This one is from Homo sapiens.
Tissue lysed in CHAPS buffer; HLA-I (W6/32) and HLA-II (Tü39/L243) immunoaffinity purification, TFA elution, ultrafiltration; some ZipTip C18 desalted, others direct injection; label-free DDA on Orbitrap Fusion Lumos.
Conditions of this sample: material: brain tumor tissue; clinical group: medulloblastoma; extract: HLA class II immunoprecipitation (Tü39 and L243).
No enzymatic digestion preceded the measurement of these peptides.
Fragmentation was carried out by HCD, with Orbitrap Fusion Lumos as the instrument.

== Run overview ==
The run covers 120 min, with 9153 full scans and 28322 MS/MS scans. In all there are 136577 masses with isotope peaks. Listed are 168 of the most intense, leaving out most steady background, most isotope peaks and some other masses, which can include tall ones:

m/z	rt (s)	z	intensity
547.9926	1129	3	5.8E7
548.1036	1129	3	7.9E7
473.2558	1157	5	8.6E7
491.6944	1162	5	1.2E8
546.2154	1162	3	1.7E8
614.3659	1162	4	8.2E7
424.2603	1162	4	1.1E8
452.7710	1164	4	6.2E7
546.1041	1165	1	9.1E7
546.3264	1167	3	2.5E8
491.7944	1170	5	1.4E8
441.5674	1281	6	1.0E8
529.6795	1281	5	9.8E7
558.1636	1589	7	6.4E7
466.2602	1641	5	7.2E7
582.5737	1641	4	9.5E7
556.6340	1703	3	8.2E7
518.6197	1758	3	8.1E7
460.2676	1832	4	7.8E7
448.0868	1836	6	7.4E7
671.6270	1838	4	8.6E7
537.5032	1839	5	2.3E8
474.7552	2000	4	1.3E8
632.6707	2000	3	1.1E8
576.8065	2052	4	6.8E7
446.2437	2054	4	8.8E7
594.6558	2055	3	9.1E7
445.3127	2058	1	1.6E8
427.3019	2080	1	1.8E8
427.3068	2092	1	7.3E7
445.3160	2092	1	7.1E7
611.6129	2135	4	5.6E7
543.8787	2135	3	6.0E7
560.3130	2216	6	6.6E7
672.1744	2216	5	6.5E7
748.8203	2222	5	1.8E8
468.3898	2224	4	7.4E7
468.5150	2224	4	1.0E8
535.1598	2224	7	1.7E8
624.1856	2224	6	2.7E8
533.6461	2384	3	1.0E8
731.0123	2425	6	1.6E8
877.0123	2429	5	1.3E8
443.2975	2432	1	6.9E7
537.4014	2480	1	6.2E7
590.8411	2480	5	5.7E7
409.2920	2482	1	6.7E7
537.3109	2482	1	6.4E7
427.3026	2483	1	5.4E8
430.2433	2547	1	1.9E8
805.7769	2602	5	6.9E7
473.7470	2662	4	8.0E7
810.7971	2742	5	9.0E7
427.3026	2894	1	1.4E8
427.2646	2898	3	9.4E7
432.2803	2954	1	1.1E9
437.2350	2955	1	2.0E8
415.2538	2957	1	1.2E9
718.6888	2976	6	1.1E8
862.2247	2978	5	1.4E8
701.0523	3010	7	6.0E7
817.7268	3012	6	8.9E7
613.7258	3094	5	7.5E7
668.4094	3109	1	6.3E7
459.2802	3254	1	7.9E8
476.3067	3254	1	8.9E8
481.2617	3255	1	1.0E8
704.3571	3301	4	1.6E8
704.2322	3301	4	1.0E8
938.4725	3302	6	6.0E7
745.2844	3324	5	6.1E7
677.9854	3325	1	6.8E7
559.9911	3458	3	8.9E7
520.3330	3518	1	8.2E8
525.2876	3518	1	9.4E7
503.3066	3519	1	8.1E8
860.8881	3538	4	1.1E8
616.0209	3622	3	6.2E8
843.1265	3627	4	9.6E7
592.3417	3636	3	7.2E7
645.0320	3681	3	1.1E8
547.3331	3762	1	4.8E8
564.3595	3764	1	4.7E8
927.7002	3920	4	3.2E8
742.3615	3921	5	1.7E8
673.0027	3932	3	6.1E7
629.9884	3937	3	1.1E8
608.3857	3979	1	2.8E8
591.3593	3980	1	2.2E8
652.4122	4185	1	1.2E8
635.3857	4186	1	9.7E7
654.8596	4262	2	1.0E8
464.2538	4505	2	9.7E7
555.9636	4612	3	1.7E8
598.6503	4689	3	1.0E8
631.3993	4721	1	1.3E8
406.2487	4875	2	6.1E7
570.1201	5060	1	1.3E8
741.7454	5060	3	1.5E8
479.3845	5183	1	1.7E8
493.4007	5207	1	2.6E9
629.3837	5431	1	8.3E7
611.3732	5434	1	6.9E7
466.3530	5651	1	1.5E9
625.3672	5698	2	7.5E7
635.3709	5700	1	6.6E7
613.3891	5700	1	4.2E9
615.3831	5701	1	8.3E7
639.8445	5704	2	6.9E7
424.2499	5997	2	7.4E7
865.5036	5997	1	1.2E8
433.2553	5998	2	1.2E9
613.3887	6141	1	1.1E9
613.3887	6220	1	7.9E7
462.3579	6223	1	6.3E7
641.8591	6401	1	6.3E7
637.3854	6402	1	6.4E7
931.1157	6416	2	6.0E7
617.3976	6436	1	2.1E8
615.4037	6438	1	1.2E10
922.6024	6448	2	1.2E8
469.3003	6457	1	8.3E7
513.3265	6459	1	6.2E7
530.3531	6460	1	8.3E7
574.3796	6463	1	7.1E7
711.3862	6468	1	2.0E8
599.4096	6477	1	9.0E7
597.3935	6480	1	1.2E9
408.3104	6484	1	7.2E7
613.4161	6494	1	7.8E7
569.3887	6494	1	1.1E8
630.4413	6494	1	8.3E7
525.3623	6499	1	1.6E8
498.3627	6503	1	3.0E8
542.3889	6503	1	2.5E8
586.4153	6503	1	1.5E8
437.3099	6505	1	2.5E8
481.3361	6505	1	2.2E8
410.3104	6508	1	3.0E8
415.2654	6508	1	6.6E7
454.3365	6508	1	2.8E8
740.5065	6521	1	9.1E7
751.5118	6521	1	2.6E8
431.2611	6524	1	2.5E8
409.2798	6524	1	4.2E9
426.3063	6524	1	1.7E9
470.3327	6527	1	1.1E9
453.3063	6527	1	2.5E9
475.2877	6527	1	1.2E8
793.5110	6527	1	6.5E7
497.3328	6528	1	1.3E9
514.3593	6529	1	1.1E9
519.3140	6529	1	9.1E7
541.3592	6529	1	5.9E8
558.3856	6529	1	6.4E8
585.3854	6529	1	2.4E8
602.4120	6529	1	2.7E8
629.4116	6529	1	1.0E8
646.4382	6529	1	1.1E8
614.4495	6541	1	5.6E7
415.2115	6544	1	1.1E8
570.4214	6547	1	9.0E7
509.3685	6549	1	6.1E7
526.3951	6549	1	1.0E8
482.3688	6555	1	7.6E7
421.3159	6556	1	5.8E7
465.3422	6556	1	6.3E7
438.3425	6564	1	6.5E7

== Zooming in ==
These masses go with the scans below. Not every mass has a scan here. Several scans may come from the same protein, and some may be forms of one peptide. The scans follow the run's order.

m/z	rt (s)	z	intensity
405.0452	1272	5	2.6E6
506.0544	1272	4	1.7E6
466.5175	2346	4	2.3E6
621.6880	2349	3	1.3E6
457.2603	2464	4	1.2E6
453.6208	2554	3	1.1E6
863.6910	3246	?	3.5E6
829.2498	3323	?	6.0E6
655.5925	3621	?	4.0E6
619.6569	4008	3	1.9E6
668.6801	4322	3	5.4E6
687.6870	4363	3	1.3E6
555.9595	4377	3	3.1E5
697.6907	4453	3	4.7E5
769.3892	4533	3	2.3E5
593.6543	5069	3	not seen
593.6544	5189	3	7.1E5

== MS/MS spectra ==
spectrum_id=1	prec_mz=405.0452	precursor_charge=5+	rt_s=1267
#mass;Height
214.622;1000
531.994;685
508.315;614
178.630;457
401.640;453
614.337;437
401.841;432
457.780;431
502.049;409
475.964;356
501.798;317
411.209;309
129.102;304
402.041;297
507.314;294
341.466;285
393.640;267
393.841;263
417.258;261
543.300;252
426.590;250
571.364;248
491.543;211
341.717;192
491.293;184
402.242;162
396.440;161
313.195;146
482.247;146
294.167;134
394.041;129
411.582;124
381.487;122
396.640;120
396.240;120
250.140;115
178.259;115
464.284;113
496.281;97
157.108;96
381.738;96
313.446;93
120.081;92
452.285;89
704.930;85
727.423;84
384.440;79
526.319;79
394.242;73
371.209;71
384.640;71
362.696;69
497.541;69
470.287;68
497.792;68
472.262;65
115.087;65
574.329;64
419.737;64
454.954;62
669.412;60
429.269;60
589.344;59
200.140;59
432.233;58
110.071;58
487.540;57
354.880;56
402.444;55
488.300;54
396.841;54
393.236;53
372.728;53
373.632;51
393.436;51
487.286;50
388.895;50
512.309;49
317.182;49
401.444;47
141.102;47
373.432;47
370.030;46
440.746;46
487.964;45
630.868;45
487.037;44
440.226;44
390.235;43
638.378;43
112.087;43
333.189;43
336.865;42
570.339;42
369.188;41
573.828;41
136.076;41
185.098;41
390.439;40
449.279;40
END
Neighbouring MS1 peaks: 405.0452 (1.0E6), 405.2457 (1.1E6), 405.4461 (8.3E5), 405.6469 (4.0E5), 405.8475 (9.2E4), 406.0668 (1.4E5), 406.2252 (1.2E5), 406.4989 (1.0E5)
Fragment assignments: 333.189 = y3, 372.728 = y7(2+), 429.269 = y8(2+), 457.780 = y9(2+), 507.314 = y10(2+), 571.364 = y11(2+), 452.285 = y13(3+), 475.964 = y14(3+), 508.315 = y15(3+), 531.994 = y16(3+), 570.339 = y17(3+), 157.108 = b2(2+), 214.622 = b3(2+), 250.140 = b4(2+), 362.696 = b7(2+), 440.746 = b8(2+), 294.167 = b8(3+), 336.865 = b9(3+), 388.895 = b11(3+), 426.590 = b12(3+), 464.284 = b13(3+), 487.964 = b14(3+), 472.262 = y4-NH3, 543.300 = y5-NH3, 614.337 = y6-NH3, 727.423 = y7-NH3, 669.412 = y13-NH3(2+), 704.930 = y14-NH3(2+), 411.209 = b3-NH3, 482.247 = b4-NH3, 432.233 = b8-NH3(2+), 496.281 = b9-NH3(2+), 573.828 = b11-H2O(2+), 574.329 = b11-NH3(2+), 630.868 = b12-NH3(2+), 401.444 = p-H2O(5+), 401.640 = p-NH3(5+), 440.226 = RDAP internal, 112.087 = imm(R-NH3), 401.841 = p-NH3(5+) iso1, 402.041 = p-NH3(5+) iso2, 402.242 = p-NH3(5+) iso3, 488.300 = b14(3+) iso1
Possible peptides: {"RRDAPAGRKVGLIAARRTG": "very strong, 99%"}

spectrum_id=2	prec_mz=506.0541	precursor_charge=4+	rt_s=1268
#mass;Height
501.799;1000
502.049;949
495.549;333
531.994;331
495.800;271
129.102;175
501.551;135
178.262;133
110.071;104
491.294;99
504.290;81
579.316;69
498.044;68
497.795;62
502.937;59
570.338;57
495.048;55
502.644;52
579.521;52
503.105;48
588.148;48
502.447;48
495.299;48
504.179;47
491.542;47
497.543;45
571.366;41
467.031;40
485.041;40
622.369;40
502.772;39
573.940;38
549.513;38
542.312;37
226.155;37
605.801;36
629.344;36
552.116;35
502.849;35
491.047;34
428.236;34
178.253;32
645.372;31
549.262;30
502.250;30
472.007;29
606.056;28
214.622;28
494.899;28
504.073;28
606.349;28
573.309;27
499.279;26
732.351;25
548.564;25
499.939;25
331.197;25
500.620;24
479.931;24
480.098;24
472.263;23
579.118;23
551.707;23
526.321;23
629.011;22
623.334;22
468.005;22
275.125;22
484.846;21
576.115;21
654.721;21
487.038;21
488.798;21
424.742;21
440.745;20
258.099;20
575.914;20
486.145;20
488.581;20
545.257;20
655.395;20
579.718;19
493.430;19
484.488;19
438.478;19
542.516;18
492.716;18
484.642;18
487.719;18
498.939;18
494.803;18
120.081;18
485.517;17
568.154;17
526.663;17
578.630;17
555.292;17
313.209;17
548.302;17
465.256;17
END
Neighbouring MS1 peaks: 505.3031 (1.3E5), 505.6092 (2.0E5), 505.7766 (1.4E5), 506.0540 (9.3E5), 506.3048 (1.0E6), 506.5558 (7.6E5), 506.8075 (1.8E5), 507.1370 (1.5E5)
Same neutral mass as scan 1, at another charge and at about the same time. Shared peaks include that scan's b3(2+), b8(2+), y11(2+), y16(3+) and y17(3+).
Fragment assignments: 571.366 = y11(2+), 531.994 = y16(3+), 570.338 = y17(3+), 622.369 = y18(3+), 467.031 = y18(4+), 313.209 = b2, 428.236 = b3, 214.622 = b3(2+), 499.279 = b4, 440.745 = b8(2+), 472.263 = y4-NH3, 542.312 = y5-H2O, 501.551 = p-H2O(4+), 501.799 = p-NH3(4+), 502.049 = p-NH3(4+) iso1
Possible peptides: {"RRDAPAGRKVGLIAARRTG": "moderate, 80%"}

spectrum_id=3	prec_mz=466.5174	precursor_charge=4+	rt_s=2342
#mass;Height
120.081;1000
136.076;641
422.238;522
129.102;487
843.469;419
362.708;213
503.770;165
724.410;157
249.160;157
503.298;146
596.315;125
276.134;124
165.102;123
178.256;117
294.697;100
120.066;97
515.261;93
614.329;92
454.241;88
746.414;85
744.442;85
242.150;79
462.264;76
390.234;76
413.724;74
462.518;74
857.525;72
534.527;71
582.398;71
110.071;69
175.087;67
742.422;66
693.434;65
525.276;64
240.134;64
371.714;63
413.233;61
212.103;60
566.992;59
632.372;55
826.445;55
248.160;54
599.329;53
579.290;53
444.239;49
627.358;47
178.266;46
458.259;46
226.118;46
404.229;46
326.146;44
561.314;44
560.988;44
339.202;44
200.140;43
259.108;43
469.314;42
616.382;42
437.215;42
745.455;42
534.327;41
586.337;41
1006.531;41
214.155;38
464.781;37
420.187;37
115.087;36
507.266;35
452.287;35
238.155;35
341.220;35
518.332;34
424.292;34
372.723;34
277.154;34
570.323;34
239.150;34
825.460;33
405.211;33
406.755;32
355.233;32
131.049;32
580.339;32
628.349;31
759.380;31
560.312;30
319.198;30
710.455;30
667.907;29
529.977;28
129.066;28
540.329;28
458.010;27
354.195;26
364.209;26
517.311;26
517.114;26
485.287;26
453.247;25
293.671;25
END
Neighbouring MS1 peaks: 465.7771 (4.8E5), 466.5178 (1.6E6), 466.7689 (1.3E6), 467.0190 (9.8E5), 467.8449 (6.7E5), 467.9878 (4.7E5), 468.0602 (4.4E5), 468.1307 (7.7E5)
Fragment assignments: 120.066 = y1, 248.160 = y2, 319.198 = y3, 390.234 = y4, 518.332 = y5, 632.372 = y6, 746.414 = y7, 843.469 = y8, 422.238 = y8(2+), 1006.531 = y9, 503.770 = y9(2+), 560.312 = y10(2+), 529.977 = y14(3+), 276.134 = b2, 404.229 = b3, 503.298 = b4, 616.382 = b5, 744.442 = b6, 372.723 = b6(2+), 857.525 = b7, 825.460 = y8-H2O, 826.445 = y8-NH3, 413.233 = y8-H2O(2+), 413.724 = y8-NH3(2+), 259.108 = b2-NH3, 485.287 = b4-H2O, 364.209 = b6-NH3(2+), 462.264 = p-NH3(4+), 200.140 = KA internal, 212.103 = PN internal, 214.155 = LQ-CO internal, 242.150 = LQ internal, 249.160 = LY-CO internal, 277.154 = LY internal, 326.146 = PNN internal, 341.220 = VLQ internal, 355.233 = LQL internal, 405.211 = QLY internal, 454.241 = PNNK internal, 469.314 = QKVL internal, 525.276 = PNNKA internal, 596.315 = PNNKAA internal, 120.081 = imm(F), 136.076 = imm(Y), 462.518 = p-NH3(4+) iso1
Possible peptides: {"FQKVLQLYPNNKAAKT": "very strong, 99%"}

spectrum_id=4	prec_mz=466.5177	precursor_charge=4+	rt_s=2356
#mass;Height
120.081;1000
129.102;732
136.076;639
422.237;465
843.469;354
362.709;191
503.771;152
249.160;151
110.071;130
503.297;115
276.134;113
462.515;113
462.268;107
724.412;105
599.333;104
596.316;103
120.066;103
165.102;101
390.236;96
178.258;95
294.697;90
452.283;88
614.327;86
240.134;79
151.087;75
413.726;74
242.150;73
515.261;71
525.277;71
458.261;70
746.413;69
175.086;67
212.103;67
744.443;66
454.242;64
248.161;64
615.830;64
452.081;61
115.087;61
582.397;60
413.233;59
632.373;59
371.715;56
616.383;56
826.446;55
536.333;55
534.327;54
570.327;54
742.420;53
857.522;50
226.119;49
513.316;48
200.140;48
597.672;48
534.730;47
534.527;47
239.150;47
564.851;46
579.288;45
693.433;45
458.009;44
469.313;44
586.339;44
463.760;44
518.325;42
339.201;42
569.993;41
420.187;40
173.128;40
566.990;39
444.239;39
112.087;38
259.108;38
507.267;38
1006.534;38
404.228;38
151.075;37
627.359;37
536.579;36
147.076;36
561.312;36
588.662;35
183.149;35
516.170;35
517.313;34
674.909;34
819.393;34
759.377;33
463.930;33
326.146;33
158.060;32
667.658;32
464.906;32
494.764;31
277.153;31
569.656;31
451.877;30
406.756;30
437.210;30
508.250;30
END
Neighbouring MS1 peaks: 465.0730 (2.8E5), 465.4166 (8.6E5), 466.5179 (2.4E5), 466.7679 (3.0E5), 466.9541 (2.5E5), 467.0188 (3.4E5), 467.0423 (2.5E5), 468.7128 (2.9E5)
The same precursor as scan 3 and at about the same time. Recurring here: scan 3's y4, y5, y6, y7, y8, y8(2+), y9 and y9(2+).
Fragment assignments: 120.066 = y1, 248.161 = y2, 390.236 = y4, 518.325 = y5, 632.373 = y6, 746.413 = y7, 843.469 = y8, 422.237 = y8(2+), 1006.534 = y9, 503.771 = y9(2+), 276.134 = b2, 404.228 = b3, 503.297 = b4, 616.383 = b5, 744.443 = b6, 857.522 = b7, 826.446 = y8-NH3, 413.233 = y8-H2O(2+), 413.726 = y8-NH3(2+), 494.764 = y9-H2O(2+), 615.830 = y11-NH3(2+), 259.108 = b2-NH3, 200.140 = KA internal, 212.103 = PN internal, 242.150 = LQ internal, 249.160 = LY-CO internal, 277.153 = LY internal, 326.146 = PNN internal, 454.242 = PNNK internal, 469.313 = QKVL internal, 525.277 = PNNKA internal, 596.316 = PNNKAA internal, 120.081 = imm(F), 136.076 = imm(Y)
Possible peptides: {"FQKVLQLYPNNKAAKT": "very strong, 99%"}

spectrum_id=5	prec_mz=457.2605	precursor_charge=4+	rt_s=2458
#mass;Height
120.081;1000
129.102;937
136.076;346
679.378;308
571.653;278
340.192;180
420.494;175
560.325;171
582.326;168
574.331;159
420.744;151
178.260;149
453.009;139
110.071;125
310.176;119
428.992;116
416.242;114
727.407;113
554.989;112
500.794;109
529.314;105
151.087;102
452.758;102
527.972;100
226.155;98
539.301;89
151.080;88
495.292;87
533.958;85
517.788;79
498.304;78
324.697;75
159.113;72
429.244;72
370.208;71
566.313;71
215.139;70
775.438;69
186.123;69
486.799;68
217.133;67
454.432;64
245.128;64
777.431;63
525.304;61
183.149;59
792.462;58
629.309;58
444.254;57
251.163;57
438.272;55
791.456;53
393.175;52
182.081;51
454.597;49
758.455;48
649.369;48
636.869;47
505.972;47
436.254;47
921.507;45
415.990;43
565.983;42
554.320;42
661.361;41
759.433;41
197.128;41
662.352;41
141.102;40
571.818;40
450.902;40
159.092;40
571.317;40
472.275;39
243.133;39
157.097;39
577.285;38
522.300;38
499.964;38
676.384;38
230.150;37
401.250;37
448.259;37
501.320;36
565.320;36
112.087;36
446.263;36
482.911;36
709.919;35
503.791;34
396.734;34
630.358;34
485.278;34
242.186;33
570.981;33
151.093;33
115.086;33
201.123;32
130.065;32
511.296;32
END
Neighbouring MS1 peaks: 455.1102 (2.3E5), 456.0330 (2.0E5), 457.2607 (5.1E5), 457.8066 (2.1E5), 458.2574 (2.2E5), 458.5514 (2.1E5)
Fragment assignments: 182.081 = y1, 310.176 = y2, 438.272 = y3, 495.292 = y4, 582.326 = y5, 679.378 = y6, 340.192 = y6(2+), 792.462 = y7, 396.734 = y7(2+), 921.507 = y8, 525.304 = y9(2+), 727.407 = y13(2+), 485.278 = y13(3+), 791.456 = y14(2+), 527.972 = y14(3+), 560.325 = y15(3+), 420.494 = y15(4+), 245.128 = b2, 529.314 = b5, 676.384 = b6, 777.431 = b7, 517.788 = b9(2+), 574.331 = b10(2+), 661.361 = y6-H2O, 662.352 = y6-NH3, 775.438 = y7-NH3, 565.320 = b10-H2O(2+), 217.133 = a2, 501.320 = a5, 452.758 = p-H2O(4+), 453.009 = p-NH3(4+), 129.102 = GV-CO internal, 157.097 = GV internal, 186.123 = KG internal, 215.139 = EL-CO internal, 226.155 = PK internal, 230.150 = TK internal, 243.133 = EL internal, 370.208 = PSGK internal, 401.250 = SGKK internal, 472.275 = TKEL internal, 498.304 = PSGKK internal, 630.358 = PKGVFT internal, 120.081 = imm(F), 136.076 = imm(Y), 420.744 = y15(4+) iso1
Possible peptides: {"FPKGVFTKELPSGKKY": "very strong, 99%"}

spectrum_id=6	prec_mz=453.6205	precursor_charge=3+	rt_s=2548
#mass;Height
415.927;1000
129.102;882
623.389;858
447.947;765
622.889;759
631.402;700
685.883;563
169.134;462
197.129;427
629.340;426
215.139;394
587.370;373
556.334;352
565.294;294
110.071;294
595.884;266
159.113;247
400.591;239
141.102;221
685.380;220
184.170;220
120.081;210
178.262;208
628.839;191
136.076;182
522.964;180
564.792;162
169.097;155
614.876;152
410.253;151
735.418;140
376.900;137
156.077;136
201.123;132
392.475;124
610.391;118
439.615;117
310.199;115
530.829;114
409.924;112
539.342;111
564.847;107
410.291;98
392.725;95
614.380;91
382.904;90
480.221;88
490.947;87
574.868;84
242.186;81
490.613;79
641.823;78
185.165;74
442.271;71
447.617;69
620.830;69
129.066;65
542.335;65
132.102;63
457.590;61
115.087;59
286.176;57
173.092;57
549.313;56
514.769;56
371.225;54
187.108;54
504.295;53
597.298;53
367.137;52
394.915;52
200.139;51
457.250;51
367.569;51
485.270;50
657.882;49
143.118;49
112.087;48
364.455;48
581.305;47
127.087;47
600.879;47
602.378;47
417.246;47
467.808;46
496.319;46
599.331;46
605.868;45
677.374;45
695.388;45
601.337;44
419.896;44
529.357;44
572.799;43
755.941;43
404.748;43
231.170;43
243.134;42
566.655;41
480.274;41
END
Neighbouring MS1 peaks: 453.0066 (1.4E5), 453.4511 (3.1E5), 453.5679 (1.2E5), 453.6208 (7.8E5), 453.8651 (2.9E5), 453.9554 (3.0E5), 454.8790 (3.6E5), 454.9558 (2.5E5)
Fragment assignments: 132.102 = y1, 231.170 = y2, 404.748 = y7(2+), 539.342 = y9(2+), 595.884 = y10(2+), 631.402 = y11(2+), 169.097 = b2, 467.808 = b8(2+), 496.319 = b9(2+), 564.847 = b10(2+), 614.380 = b11(2+), 530.829 = y9-NH3(2+), 587.370 = y10-NH3(2+), 622.889 = y11-NH3(2+), 556.334 = b10-NH3(2+), 605.868 = b11-NH3(2+), 141.102 = a2, 447.617 = p-H2O(3+), 447.947 = p-NH3(3+), 110.071 = imm(H), 112.087 = imm(R-NH3), 623.389 = y11-NH3(2+) iso1
Possible peptides: {"PALLRARRGHVL": "strong, 95%"}

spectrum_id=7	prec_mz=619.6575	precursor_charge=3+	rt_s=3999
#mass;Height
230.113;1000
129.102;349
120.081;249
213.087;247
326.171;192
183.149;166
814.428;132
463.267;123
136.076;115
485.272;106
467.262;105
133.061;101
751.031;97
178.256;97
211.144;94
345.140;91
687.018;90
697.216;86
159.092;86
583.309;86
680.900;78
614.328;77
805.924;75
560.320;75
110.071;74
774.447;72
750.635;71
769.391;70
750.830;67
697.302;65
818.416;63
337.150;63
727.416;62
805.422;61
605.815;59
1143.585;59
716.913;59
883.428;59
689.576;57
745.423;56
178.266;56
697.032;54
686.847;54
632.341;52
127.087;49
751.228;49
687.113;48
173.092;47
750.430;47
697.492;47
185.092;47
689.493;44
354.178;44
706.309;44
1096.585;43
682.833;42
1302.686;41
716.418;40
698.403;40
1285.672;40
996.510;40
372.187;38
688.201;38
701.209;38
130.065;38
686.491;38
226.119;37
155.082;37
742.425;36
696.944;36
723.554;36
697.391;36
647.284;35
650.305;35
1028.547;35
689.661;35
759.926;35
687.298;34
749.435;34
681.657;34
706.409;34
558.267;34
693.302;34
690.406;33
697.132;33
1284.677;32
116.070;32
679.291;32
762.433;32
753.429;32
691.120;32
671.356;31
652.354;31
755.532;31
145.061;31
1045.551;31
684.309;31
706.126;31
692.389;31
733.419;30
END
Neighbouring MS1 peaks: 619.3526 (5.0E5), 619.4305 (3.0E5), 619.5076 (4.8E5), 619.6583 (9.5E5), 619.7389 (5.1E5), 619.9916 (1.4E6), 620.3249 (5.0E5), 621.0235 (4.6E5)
Fragment assignments: 133.061 = y1, 230.113 = y2, 345.140 = y3, 686.847 = y11(2+), 372.187 = b3, 485.272 = b4, 632.341 = b5, 745.423 = b6, 1045.551 = b8, 1302.686 = b10, 814.428 = b13(2+), 213.087 = y2-NH3, 354.178 = b3-H2O, 467.262 = b4-H2O, 614.328 = b5-H2O, 727.416 = b6-H2O, 1284.677 = b10-H2O, 805.422 = b13-H2O(2+), 326.171 = PLD internal, 558.267 = NWKE internal, 120.081 = imm(F), 159.092 = imm(W), 805.924 = b13-H2O(2+) iso1, 1285.672 = b10-H2O iso1
Possible peptides: {"ENKIFLNWKEPLDPN": "very strong, 99%"}

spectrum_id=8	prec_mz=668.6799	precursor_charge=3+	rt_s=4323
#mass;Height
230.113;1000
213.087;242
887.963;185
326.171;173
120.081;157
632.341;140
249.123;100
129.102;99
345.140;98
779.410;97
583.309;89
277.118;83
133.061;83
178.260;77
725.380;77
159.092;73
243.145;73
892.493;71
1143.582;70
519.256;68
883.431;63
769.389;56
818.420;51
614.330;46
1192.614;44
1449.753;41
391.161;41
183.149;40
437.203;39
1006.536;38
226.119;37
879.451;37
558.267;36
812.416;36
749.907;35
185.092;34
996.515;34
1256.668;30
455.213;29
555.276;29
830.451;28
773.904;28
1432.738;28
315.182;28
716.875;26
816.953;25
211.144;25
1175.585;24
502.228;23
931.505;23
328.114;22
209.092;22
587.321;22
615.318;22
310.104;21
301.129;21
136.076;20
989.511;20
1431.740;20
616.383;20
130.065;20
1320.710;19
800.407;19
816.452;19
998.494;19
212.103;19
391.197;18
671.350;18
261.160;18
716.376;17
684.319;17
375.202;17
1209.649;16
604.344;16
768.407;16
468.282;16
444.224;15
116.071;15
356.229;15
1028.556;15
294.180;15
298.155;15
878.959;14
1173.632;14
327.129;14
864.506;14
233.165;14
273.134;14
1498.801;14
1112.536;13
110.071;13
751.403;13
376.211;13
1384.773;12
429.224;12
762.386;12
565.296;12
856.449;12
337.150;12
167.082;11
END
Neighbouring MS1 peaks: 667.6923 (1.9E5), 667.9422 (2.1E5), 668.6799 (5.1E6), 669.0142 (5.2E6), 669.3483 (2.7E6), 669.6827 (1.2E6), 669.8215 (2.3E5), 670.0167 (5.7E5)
Against scan 7, the neutral mass is about 147.07 Da heavier. Shared peaks include that scan's y1, y2 and y3. Moved by the same mass: scan 7's b3 to 519.256 (b4 here), b4 to 632.341 (b5 here), b5 to 779.410 (b6 here), b6 to 892.493 (b7 here), b8 to 1192.614 (b9 here).
Fragment assignments: 133.061 = y1, 230.113 = y2, 345.140 = y3, 555.276 = y5, 684.319 = y6, 812.416 = y7, 998.494 = y8, 1112.536 = y9, 277.118 = b2, 391.161 = b3, 519.256 = b4, 632.341 = b5, 779.410 = b6, 892.493 = b7, 1006.536 = b8, 1192.614 = b9, 1320.710 = b10, 1449.753 = b11, 725.380 = b11(2+), 773.904 = b12(2+), 830.451 = b13(2+), 887.963 = b14(2+), 212.103 = y2-H2O, 213.087 = y2-NH3, 327.129 = y3-H2O, 328.114 = y3-NH3, 502.228 = b4-NH3, 614.330 = b5-H2O, 615.318 = b5-NH3, 762.386 = b6-NH3, 989.511 = b8-NH3, 1175.585 = b9-NH3, 1431.740 = b11-H2O, 1432.738 = b11-NH3, 716.376 = b11-H2O(2+), 878.959 = b14-H2O(2+), 879.451 = b14-NH3(2+), 249.123 = a2, 604.344 = a5, 183.149 = PL-CO internal, 211.144 = PL internal, 233.165 = IF-CO internal, 243.145 = NK internal, 261.160 = IF internal, 273.134 = NW-CO internal, 301.129 = NW internal, 315.182 = WK internal, 326.171 = PLD internal, 356.229 = NKI internal, 375.202 = FLN internal, 429.224 = NWK internal, 444.224 = WKE internal, 455.213 = EPLD internal, 468.282 = KEPL internal, 558.267 = NWKE internal, 120.081 = imm(F), 159.092 = imm(W), 716.875 = b11-H2O(2+) iso1
Possible peptides: {"FENKIFLNWKEPLDPN": "very strong, 99%"}

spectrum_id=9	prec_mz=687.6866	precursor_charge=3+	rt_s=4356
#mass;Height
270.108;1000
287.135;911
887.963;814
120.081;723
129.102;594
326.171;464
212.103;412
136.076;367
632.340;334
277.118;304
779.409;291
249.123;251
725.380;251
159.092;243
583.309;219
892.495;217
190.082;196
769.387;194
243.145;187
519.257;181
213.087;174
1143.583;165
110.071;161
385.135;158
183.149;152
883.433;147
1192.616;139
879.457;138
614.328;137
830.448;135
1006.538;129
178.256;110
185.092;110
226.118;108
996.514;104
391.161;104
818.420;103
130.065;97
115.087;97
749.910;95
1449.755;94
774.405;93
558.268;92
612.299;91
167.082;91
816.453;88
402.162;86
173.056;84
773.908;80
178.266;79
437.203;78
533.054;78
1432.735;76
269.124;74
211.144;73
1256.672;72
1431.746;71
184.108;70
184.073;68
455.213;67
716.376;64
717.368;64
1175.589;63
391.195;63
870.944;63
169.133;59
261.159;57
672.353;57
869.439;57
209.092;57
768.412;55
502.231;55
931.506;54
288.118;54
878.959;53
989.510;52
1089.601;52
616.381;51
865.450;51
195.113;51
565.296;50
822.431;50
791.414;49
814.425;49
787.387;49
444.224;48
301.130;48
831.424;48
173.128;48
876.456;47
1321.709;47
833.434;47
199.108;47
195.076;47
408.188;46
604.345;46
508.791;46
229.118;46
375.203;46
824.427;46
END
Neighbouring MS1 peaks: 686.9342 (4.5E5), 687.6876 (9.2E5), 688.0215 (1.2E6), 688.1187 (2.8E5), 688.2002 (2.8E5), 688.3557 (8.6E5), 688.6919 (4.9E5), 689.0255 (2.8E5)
Compared with scan 8, the neutral mass is about 57.02 Da heavier. The peaks in common include scan 8's b7, b8, b9, b11, b11(2+), b12(2+), b13(2+) and b14(2+). Shifted by that mass: scan 8's y1 to 190.082 (y2 here), y2 to 287.135 (y3 here), y3 to 402.162 (y4 here), y5 to 612.299 (y6 here), y7 to 869.439 (y8 here).
Fragment assignments: 190.082 = y2, 287.135 = y3, 402.162 = y4, 612.299 = y6, 869.439 = y8, 277.118 = b2, 391.161 = b3, 519.257 = b4, 632.340 = b5, 779.409 = b6, 892.495 = b7, 1006.538 = b8, 1192.616 = b9, 1449.755 = b11, 725.380 = b11(2+), 773.908 = b12(2+), 830.448 = b13(2+), 887.963 = b14(2+), 173.056 = y2-NH3, 269.124 = y3-H2O, 270.108 = y3-NH3, 385.135 = y4-NH3, 502.231 = b4-NH3, 614.328 = b5-H2O, 989.510 = b8-NH3, 1175.589 = b9-NH3, 1431.746 = b11-H2O, 1432.735 = b11-NH3, 716.376 = b11-H2O(2+), 878.959 = b14-H2O(2+), 879.457 = b14-NH3(2+), 249.123 = a2, 604.345 = a5, 183.149 = PL-CO internal, 184.108 = PN-CO internal, 185.092 = DP-CO internal, 211.144 = PL internal, 212.103 = PN internal, 213.087 = DP internal, 229.118 = LD internal, 243.145 = NK internal, 261.159 = IF internal, 301.130 = NW internal, 326.171 = PLD internal, 375.203 = FLN internal, 444.224 = WKE internal, 455.213 = EPLD internal, 558.268 = NWKE internal, 120.081 = imm(F), 159.092 = imm(W), 774.405 = b12(2+) iso1
Possible peptides: {"FENKIFLNWKEPLDPNG": "very strong, 99%"}

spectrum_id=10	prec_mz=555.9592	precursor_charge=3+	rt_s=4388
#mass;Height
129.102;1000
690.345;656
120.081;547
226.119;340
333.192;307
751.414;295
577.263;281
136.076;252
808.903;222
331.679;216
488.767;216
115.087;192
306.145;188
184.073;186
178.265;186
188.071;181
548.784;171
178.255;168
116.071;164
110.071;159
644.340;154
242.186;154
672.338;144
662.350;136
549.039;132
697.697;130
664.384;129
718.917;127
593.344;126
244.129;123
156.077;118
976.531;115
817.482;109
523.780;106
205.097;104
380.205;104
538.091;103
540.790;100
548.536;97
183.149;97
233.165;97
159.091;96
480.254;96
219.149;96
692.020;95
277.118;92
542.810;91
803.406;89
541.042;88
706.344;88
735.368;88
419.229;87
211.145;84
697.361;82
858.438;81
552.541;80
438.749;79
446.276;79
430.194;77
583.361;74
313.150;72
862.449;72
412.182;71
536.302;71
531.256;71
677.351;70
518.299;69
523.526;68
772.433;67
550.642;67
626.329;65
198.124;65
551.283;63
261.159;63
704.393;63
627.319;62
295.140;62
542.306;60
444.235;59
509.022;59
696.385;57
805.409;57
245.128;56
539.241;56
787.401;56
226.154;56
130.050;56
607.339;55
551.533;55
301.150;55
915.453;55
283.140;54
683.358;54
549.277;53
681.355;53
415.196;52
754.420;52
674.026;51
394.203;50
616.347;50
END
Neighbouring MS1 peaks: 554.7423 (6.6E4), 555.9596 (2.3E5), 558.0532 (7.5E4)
Fragment assignments: 205.097 = y1, 333.192 = y2, 446.276 = y3, 593.344 = y4, 664.384 = y5, 751.414 = y6, 976.531 = y8, 488.767 = y8(2+), 683.358 = y11(2+), 301.150 = b3, 430.194 = b4, 577.263 = b5, 690.345 = b6, 787.401 = b7, 394.203 = b7(2+), 915.453 = b8, 862.449 = y7-NH3, 480.254 = y8-NH3(2+), 536.302 = y9-H2O(2+), 283.140 = b3-H2O, 412.182 = b4-H2O, 672.338 = b6-H2O, 662.350 = a6, 295.140 = PQS-H2O internal, 306.145 = SAF internal, 313.150 = PQS internal, 419.229 = SAFL internal, 518.299 = KEFL internal, 531.256 = PQSAF internal, 644.340 = PQSAFL internal, 120.081 = imm(F), 159.091 = imm(W)
Possible peptides: {"GDKEFLPQSAFLKW": "very strong, 99%"}

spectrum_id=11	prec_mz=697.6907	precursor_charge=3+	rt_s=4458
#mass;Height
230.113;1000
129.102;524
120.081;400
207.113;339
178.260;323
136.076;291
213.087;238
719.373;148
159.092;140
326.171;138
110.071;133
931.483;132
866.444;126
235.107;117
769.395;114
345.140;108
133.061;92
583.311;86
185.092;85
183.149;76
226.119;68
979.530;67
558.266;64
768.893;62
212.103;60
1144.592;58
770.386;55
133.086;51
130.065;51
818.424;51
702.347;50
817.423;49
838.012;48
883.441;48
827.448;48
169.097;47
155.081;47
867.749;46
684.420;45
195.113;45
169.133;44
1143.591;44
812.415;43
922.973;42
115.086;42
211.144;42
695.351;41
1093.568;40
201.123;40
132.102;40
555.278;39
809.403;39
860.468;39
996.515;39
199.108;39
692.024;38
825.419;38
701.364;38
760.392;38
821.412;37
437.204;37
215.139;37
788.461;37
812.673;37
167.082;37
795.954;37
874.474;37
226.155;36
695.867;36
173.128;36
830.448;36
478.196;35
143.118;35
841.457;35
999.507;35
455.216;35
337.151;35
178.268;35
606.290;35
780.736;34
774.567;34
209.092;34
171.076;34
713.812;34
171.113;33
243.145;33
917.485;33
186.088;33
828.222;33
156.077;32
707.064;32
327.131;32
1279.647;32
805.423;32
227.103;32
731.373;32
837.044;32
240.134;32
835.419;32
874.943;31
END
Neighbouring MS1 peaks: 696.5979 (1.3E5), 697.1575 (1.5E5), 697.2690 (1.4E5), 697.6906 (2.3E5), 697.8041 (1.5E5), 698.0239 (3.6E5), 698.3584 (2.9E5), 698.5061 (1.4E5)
Against scan 8, the neutral mass is about 87.03 Da heavier. Recurring here: that scan's y1, y2, y3, y5 and y7. Shifted by that mass: that scan's b3 to 478.196 (b4 here), b4 to 606.290 (b5 here), b5 to 719.373 (b6 here), b6 to 866.444 (b7 here), b7 to 979.530 (b8 here).
Fragment assignments: 133.061 = y1, 230.113 = y2, 345.140 = y3, 555.278 = y5, 812.415 = y7, 235.107 = b2, 478.196 = b4, 606.290 = b5, 719.373 = b6, 866.444 = b7, 979.530 = b8, 1093.568 = b9, 1279.647 = b10, 768.893 = b12(2+), 817.423 = b13(2+), 931.483 = b15(2+), 212.103 = y2-H2O, 213.087 = y2-NH3, 327.131 = y3-H2O, 701.364 = b6-H2O, 702.347 = b6-NH3, 695.867 = b11-NH3(2+), 922.973 = b15-NH3(2+), 207.113 = a2, 183.149 = PL-CO internal, 199.108 = EP-CO internal, 209.092 = EP-H2O internal, 211.144 = PL internal, 227.103 = EP internal, 243.145 = NK internal, 326.171 = PLD internal, 455.216 = EPLD internal, 558.266 = NWKE internal, 120.081 = imm(F), 159.092 = imm(W), 769.395 = b12(2+) iso1
Possible peptides: {"SFENKIFLNWKEPLDPN": "very strong, 99%"}

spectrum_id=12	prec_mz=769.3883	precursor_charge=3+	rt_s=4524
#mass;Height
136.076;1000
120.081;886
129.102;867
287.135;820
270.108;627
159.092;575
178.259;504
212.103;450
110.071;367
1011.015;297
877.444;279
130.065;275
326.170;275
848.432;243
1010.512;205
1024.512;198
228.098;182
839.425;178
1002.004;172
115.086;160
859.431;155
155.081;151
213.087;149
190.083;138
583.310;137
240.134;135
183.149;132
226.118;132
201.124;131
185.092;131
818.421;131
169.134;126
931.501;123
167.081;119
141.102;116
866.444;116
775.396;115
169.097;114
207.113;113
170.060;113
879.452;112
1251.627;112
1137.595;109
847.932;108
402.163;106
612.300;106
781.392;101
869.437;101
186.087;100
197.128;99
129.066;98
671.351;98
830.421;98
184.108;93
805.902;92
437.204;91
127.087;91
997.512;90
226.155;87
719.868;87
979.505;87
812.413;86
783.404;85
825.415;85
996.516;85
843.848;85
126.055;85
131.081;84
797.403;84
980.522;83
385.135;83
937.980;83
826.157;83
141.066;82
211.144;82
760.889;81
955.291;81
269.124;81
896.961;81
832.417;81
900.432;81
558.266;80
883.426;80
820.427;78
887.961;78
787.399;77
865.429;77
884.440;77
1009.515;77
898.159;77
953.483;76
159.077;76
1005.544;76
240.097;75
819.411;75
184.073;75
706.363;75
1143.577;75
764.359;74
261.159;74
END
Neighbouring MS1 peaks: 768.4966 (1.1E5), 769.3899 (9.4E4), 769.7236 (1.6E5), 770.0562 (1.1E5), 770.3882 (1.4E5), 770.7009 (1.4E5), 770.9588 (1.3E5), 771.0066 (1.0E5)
Relative to scan 9, this peptide measures about 245.11 Da heavier. Recurring here: that scan's y2, y3, y4, y6 and y8. Shifted by that mass, divided by the ion's charge: scan 9's b4 to 764.359 (b7 here), b5 to 877.444 (b8 here), b6 to 1024.512 (b9 here), b7 to 1137.595 (b10 here), b11(2+) to 847.932 (b14(2+) here).
Fragment assignments: 190.083 = y2, 287.135 = y3, 402.163 = y4, 612.300 = y6, 869.437 = y8, 159.077 = b2, 764.359 = b7, 877.444 = b8, 1024.512 = b9, 1137.595 = b10, 783.404 = b13(2+), 847.932 = b14(2+), 1010.512 = b17(2+), 269.124 = y3-H2O, 270.108 = y3-NH3, 385.135 = y4-NH3, 141.066 = b2-H2O, 228.098 = b3-H2O, 859.431 = b8-H2O, 839.425 = b14-NH3(2+), 1002.004 = b17-NH3(2+), 131.081 = a2, 996.516 = a9, 326.170 = PLD internal, 558.266 = NWKE internal, 120.081 = imm(F), 159.092 = imm(W), 997.512 = a9 iso1, 1011.015 = b17(2+) iso1
Possible peptides: {"GTSFENKIFLNWKEPLDPNG": "very strong, 99%"}

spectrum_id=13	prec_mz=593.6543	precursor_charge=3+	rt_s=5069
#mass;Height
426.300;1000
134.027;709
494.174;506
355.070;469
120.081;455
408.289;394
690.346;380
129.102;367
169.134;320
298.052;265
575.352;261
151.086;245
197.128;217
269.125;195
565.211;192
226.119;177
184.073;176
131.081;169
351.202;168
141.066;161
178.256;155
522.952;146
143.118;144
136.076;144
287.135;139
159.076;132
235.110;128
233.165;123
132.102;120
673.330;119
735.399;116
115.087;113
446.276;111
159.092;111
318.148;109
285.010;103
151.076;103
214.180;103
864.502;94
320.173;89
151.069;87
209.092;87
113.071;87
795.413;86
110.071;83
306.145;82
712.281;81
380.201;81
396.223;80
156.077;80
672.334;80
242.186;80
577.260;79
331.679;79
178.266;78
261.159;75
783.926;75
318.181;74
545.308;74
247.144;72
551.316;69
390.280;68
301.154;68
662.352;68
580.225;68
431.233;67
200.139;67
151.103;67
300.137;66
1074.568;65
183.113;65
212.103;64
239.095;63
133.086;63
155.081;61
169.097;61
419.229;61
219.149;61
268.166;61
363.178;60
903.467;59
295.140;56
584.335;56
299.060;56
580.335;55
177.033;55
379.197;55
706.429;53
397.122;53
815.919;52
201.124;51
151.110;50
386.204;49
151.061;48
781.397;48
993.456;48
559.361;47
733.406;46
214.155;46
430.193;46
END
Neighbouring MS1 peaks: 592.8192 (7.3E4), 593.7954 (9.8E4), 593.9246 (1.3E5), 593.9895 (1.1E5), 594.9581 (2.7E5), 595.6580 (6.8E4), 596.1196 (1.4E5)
Against scan 10, the neutral mass is about 113.09 Da heavier. Recurring here: that scan's b3, b4, b5 and b6. Shifted by that mass: scan 10's y1 to 318.181 (y2 here), y2 to 446.276 (y3 here), y3 to 559.361 (y4 here), y4 to 706.429 (y5 here), y6 to 864.502 (y7 here).
Fragment assignments: 132.102 = y1, 318.181 = y2, 446.276 = y3, 559.361 = y4, 706.429 = y5, 864.502 = y7, 545.308 = y9(2+), 301.154 = b3, 430.193 = b4, 577.260 = b5, 690.346 = b6, 672.334 = b6-H2O, 815.919 = b14-NH3(2+), 662.352 = a6, 120.081 = imm(F), 159.092 = imm(W)
Possible peptides: {"GDKEFLPQSAFLKWL": "very strong, 99%"}

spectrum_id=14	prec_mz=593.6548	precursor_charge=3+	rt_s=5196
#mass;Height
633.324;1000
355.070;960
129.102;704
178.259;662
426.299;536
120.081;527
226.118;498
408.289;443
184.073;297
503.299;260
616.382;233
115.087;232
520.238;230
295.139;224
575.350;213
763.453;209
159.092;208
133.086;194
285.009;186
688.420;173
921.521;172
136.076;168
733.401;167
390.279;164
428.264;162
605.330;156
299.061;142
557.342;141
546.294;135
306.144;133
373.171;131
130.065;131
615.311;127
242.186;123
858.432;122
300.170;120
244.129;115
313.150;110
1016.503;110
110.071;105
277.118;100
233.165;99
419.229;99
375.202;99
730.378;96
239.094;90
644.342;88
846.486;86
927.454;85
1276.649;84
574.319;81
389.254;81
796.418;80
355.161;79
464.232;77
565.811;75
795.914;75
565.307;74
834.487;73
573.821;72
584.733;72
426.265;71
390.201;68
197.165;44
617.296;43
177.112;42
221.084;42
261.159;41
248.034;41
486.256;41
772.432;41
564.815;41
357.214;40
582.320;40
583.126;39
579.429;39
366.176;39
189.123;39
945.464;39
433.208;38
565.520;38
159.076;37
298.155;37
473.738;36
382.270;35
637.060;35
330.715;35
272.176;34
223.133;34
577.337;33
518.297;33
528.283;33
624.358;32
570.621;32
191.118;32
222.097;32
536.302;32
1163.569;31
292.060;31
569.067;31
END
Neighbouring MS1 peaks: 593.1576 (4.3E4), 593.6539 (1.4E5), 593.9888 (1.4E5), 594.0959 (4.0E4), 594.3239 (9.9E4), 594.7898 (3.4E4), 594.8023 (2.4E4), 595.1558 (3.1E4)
Fragment assignments: 189.123 = y2, 375.202 = y3, 503.299 = y4, 616.382 = y5, 763.453 = y6, 834.487 = y7, 921.521 = y8, 573.821 = y10(2+), 244.129 = b2, 373.171 = b3, 520.238 = b4, 633.324 = b5, 730.378 = b6, 858.432 = b7, 945.464 = b8, 1016.503 = b9, 1163.569 = b10, 1276.649 = b11, 795.914 = b13(2+), 564.815 = y10-H2O(2+), 565.307 = y10-NH3(2+), 226.118 = b2-H2O, 355.161 = b3-H2O, 615.311 = b5-H2O, 927.454 = b8-H2O, 464.232 = b8-H2O(2+), 605.330 = a5, 295.139 = PQS-H2O internal, 306.144 = SAF internal, 313.150 = PQS internal, 389.254 = FLK internal, 390.201 = EFL internal, 419.229 = SAFL internal, 428.264 = LKW internal, 518.297 = KEFL internal, 644.342 = PQSAFL internal, 120.081 = imm(F), 159.092 = imm(W), 565.811 = y10-NH3(2+) iso1, 574.319 = y10(2+) iso1, 796.418 = b13(2+) iso1
Possible peptides: {"DKEFLPQSAFLKWLG": "very strong, 99%"}

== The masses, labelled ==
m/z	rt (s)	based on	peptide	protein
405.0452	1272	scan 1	RRDAPAGRKVGLIAARRTG	RPL8
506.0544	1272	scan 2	RRDAPAGRKVGLIAARRTG (uncertain)	RPL8, if the peptide is right
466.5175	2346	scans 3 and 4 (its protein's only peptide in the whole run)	FQKVLQLYPNNKAAKT	FKBP4 (rests on one peptide)
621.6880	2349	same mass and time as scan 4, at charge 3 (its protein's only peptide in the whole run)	FQKVLQLYPNNKAAKT	FKBP4 (rests on one peptide)
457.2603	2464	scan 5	FPKGVFTKELPSGKKY	PRDX6
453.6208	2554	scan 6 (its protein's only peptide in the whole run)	PALLRARRGHVL	IGF2 (rests on one peptide)
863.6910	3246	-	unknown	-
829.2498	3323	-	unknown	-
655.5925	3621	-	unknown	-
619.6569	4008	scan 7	ENKIFLNWKEPLDPN	PTPRK
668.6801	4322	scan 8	FENKIFLNWKEPLDPN	PTPRK
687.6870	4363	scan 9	FENKIFLNWKEPLDPNG	PTPRK
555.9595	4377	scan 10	GDKEFLPQSAFLKW	LIPA
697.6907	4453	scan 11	SFENKIFLNWKEPLDPN	PTPRK
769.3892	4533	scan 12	GTSFENKIFLNWKEPLDPNG	PTPRK
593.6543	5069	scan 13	GDKEFLPQSAFLKWL	LIPA
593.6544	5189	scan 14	DKEFLPQSAFLKWLG	LIPA

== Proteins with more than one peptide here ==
- Scans 7, 8, 9, 11 and 12: 5 peptides of Receptor-type tyrosine-protein phosphatase kappa (PTPRK, Q15262). These scans cover residues 500-519 of its 1439 residues.
- Scans 10, 13 and 14: 3 peptides of Lysosomal acid lipase/cholesteryl ester hydrolase (LIPA, P38571). These scans cover residues 229-244 of its 399 residues.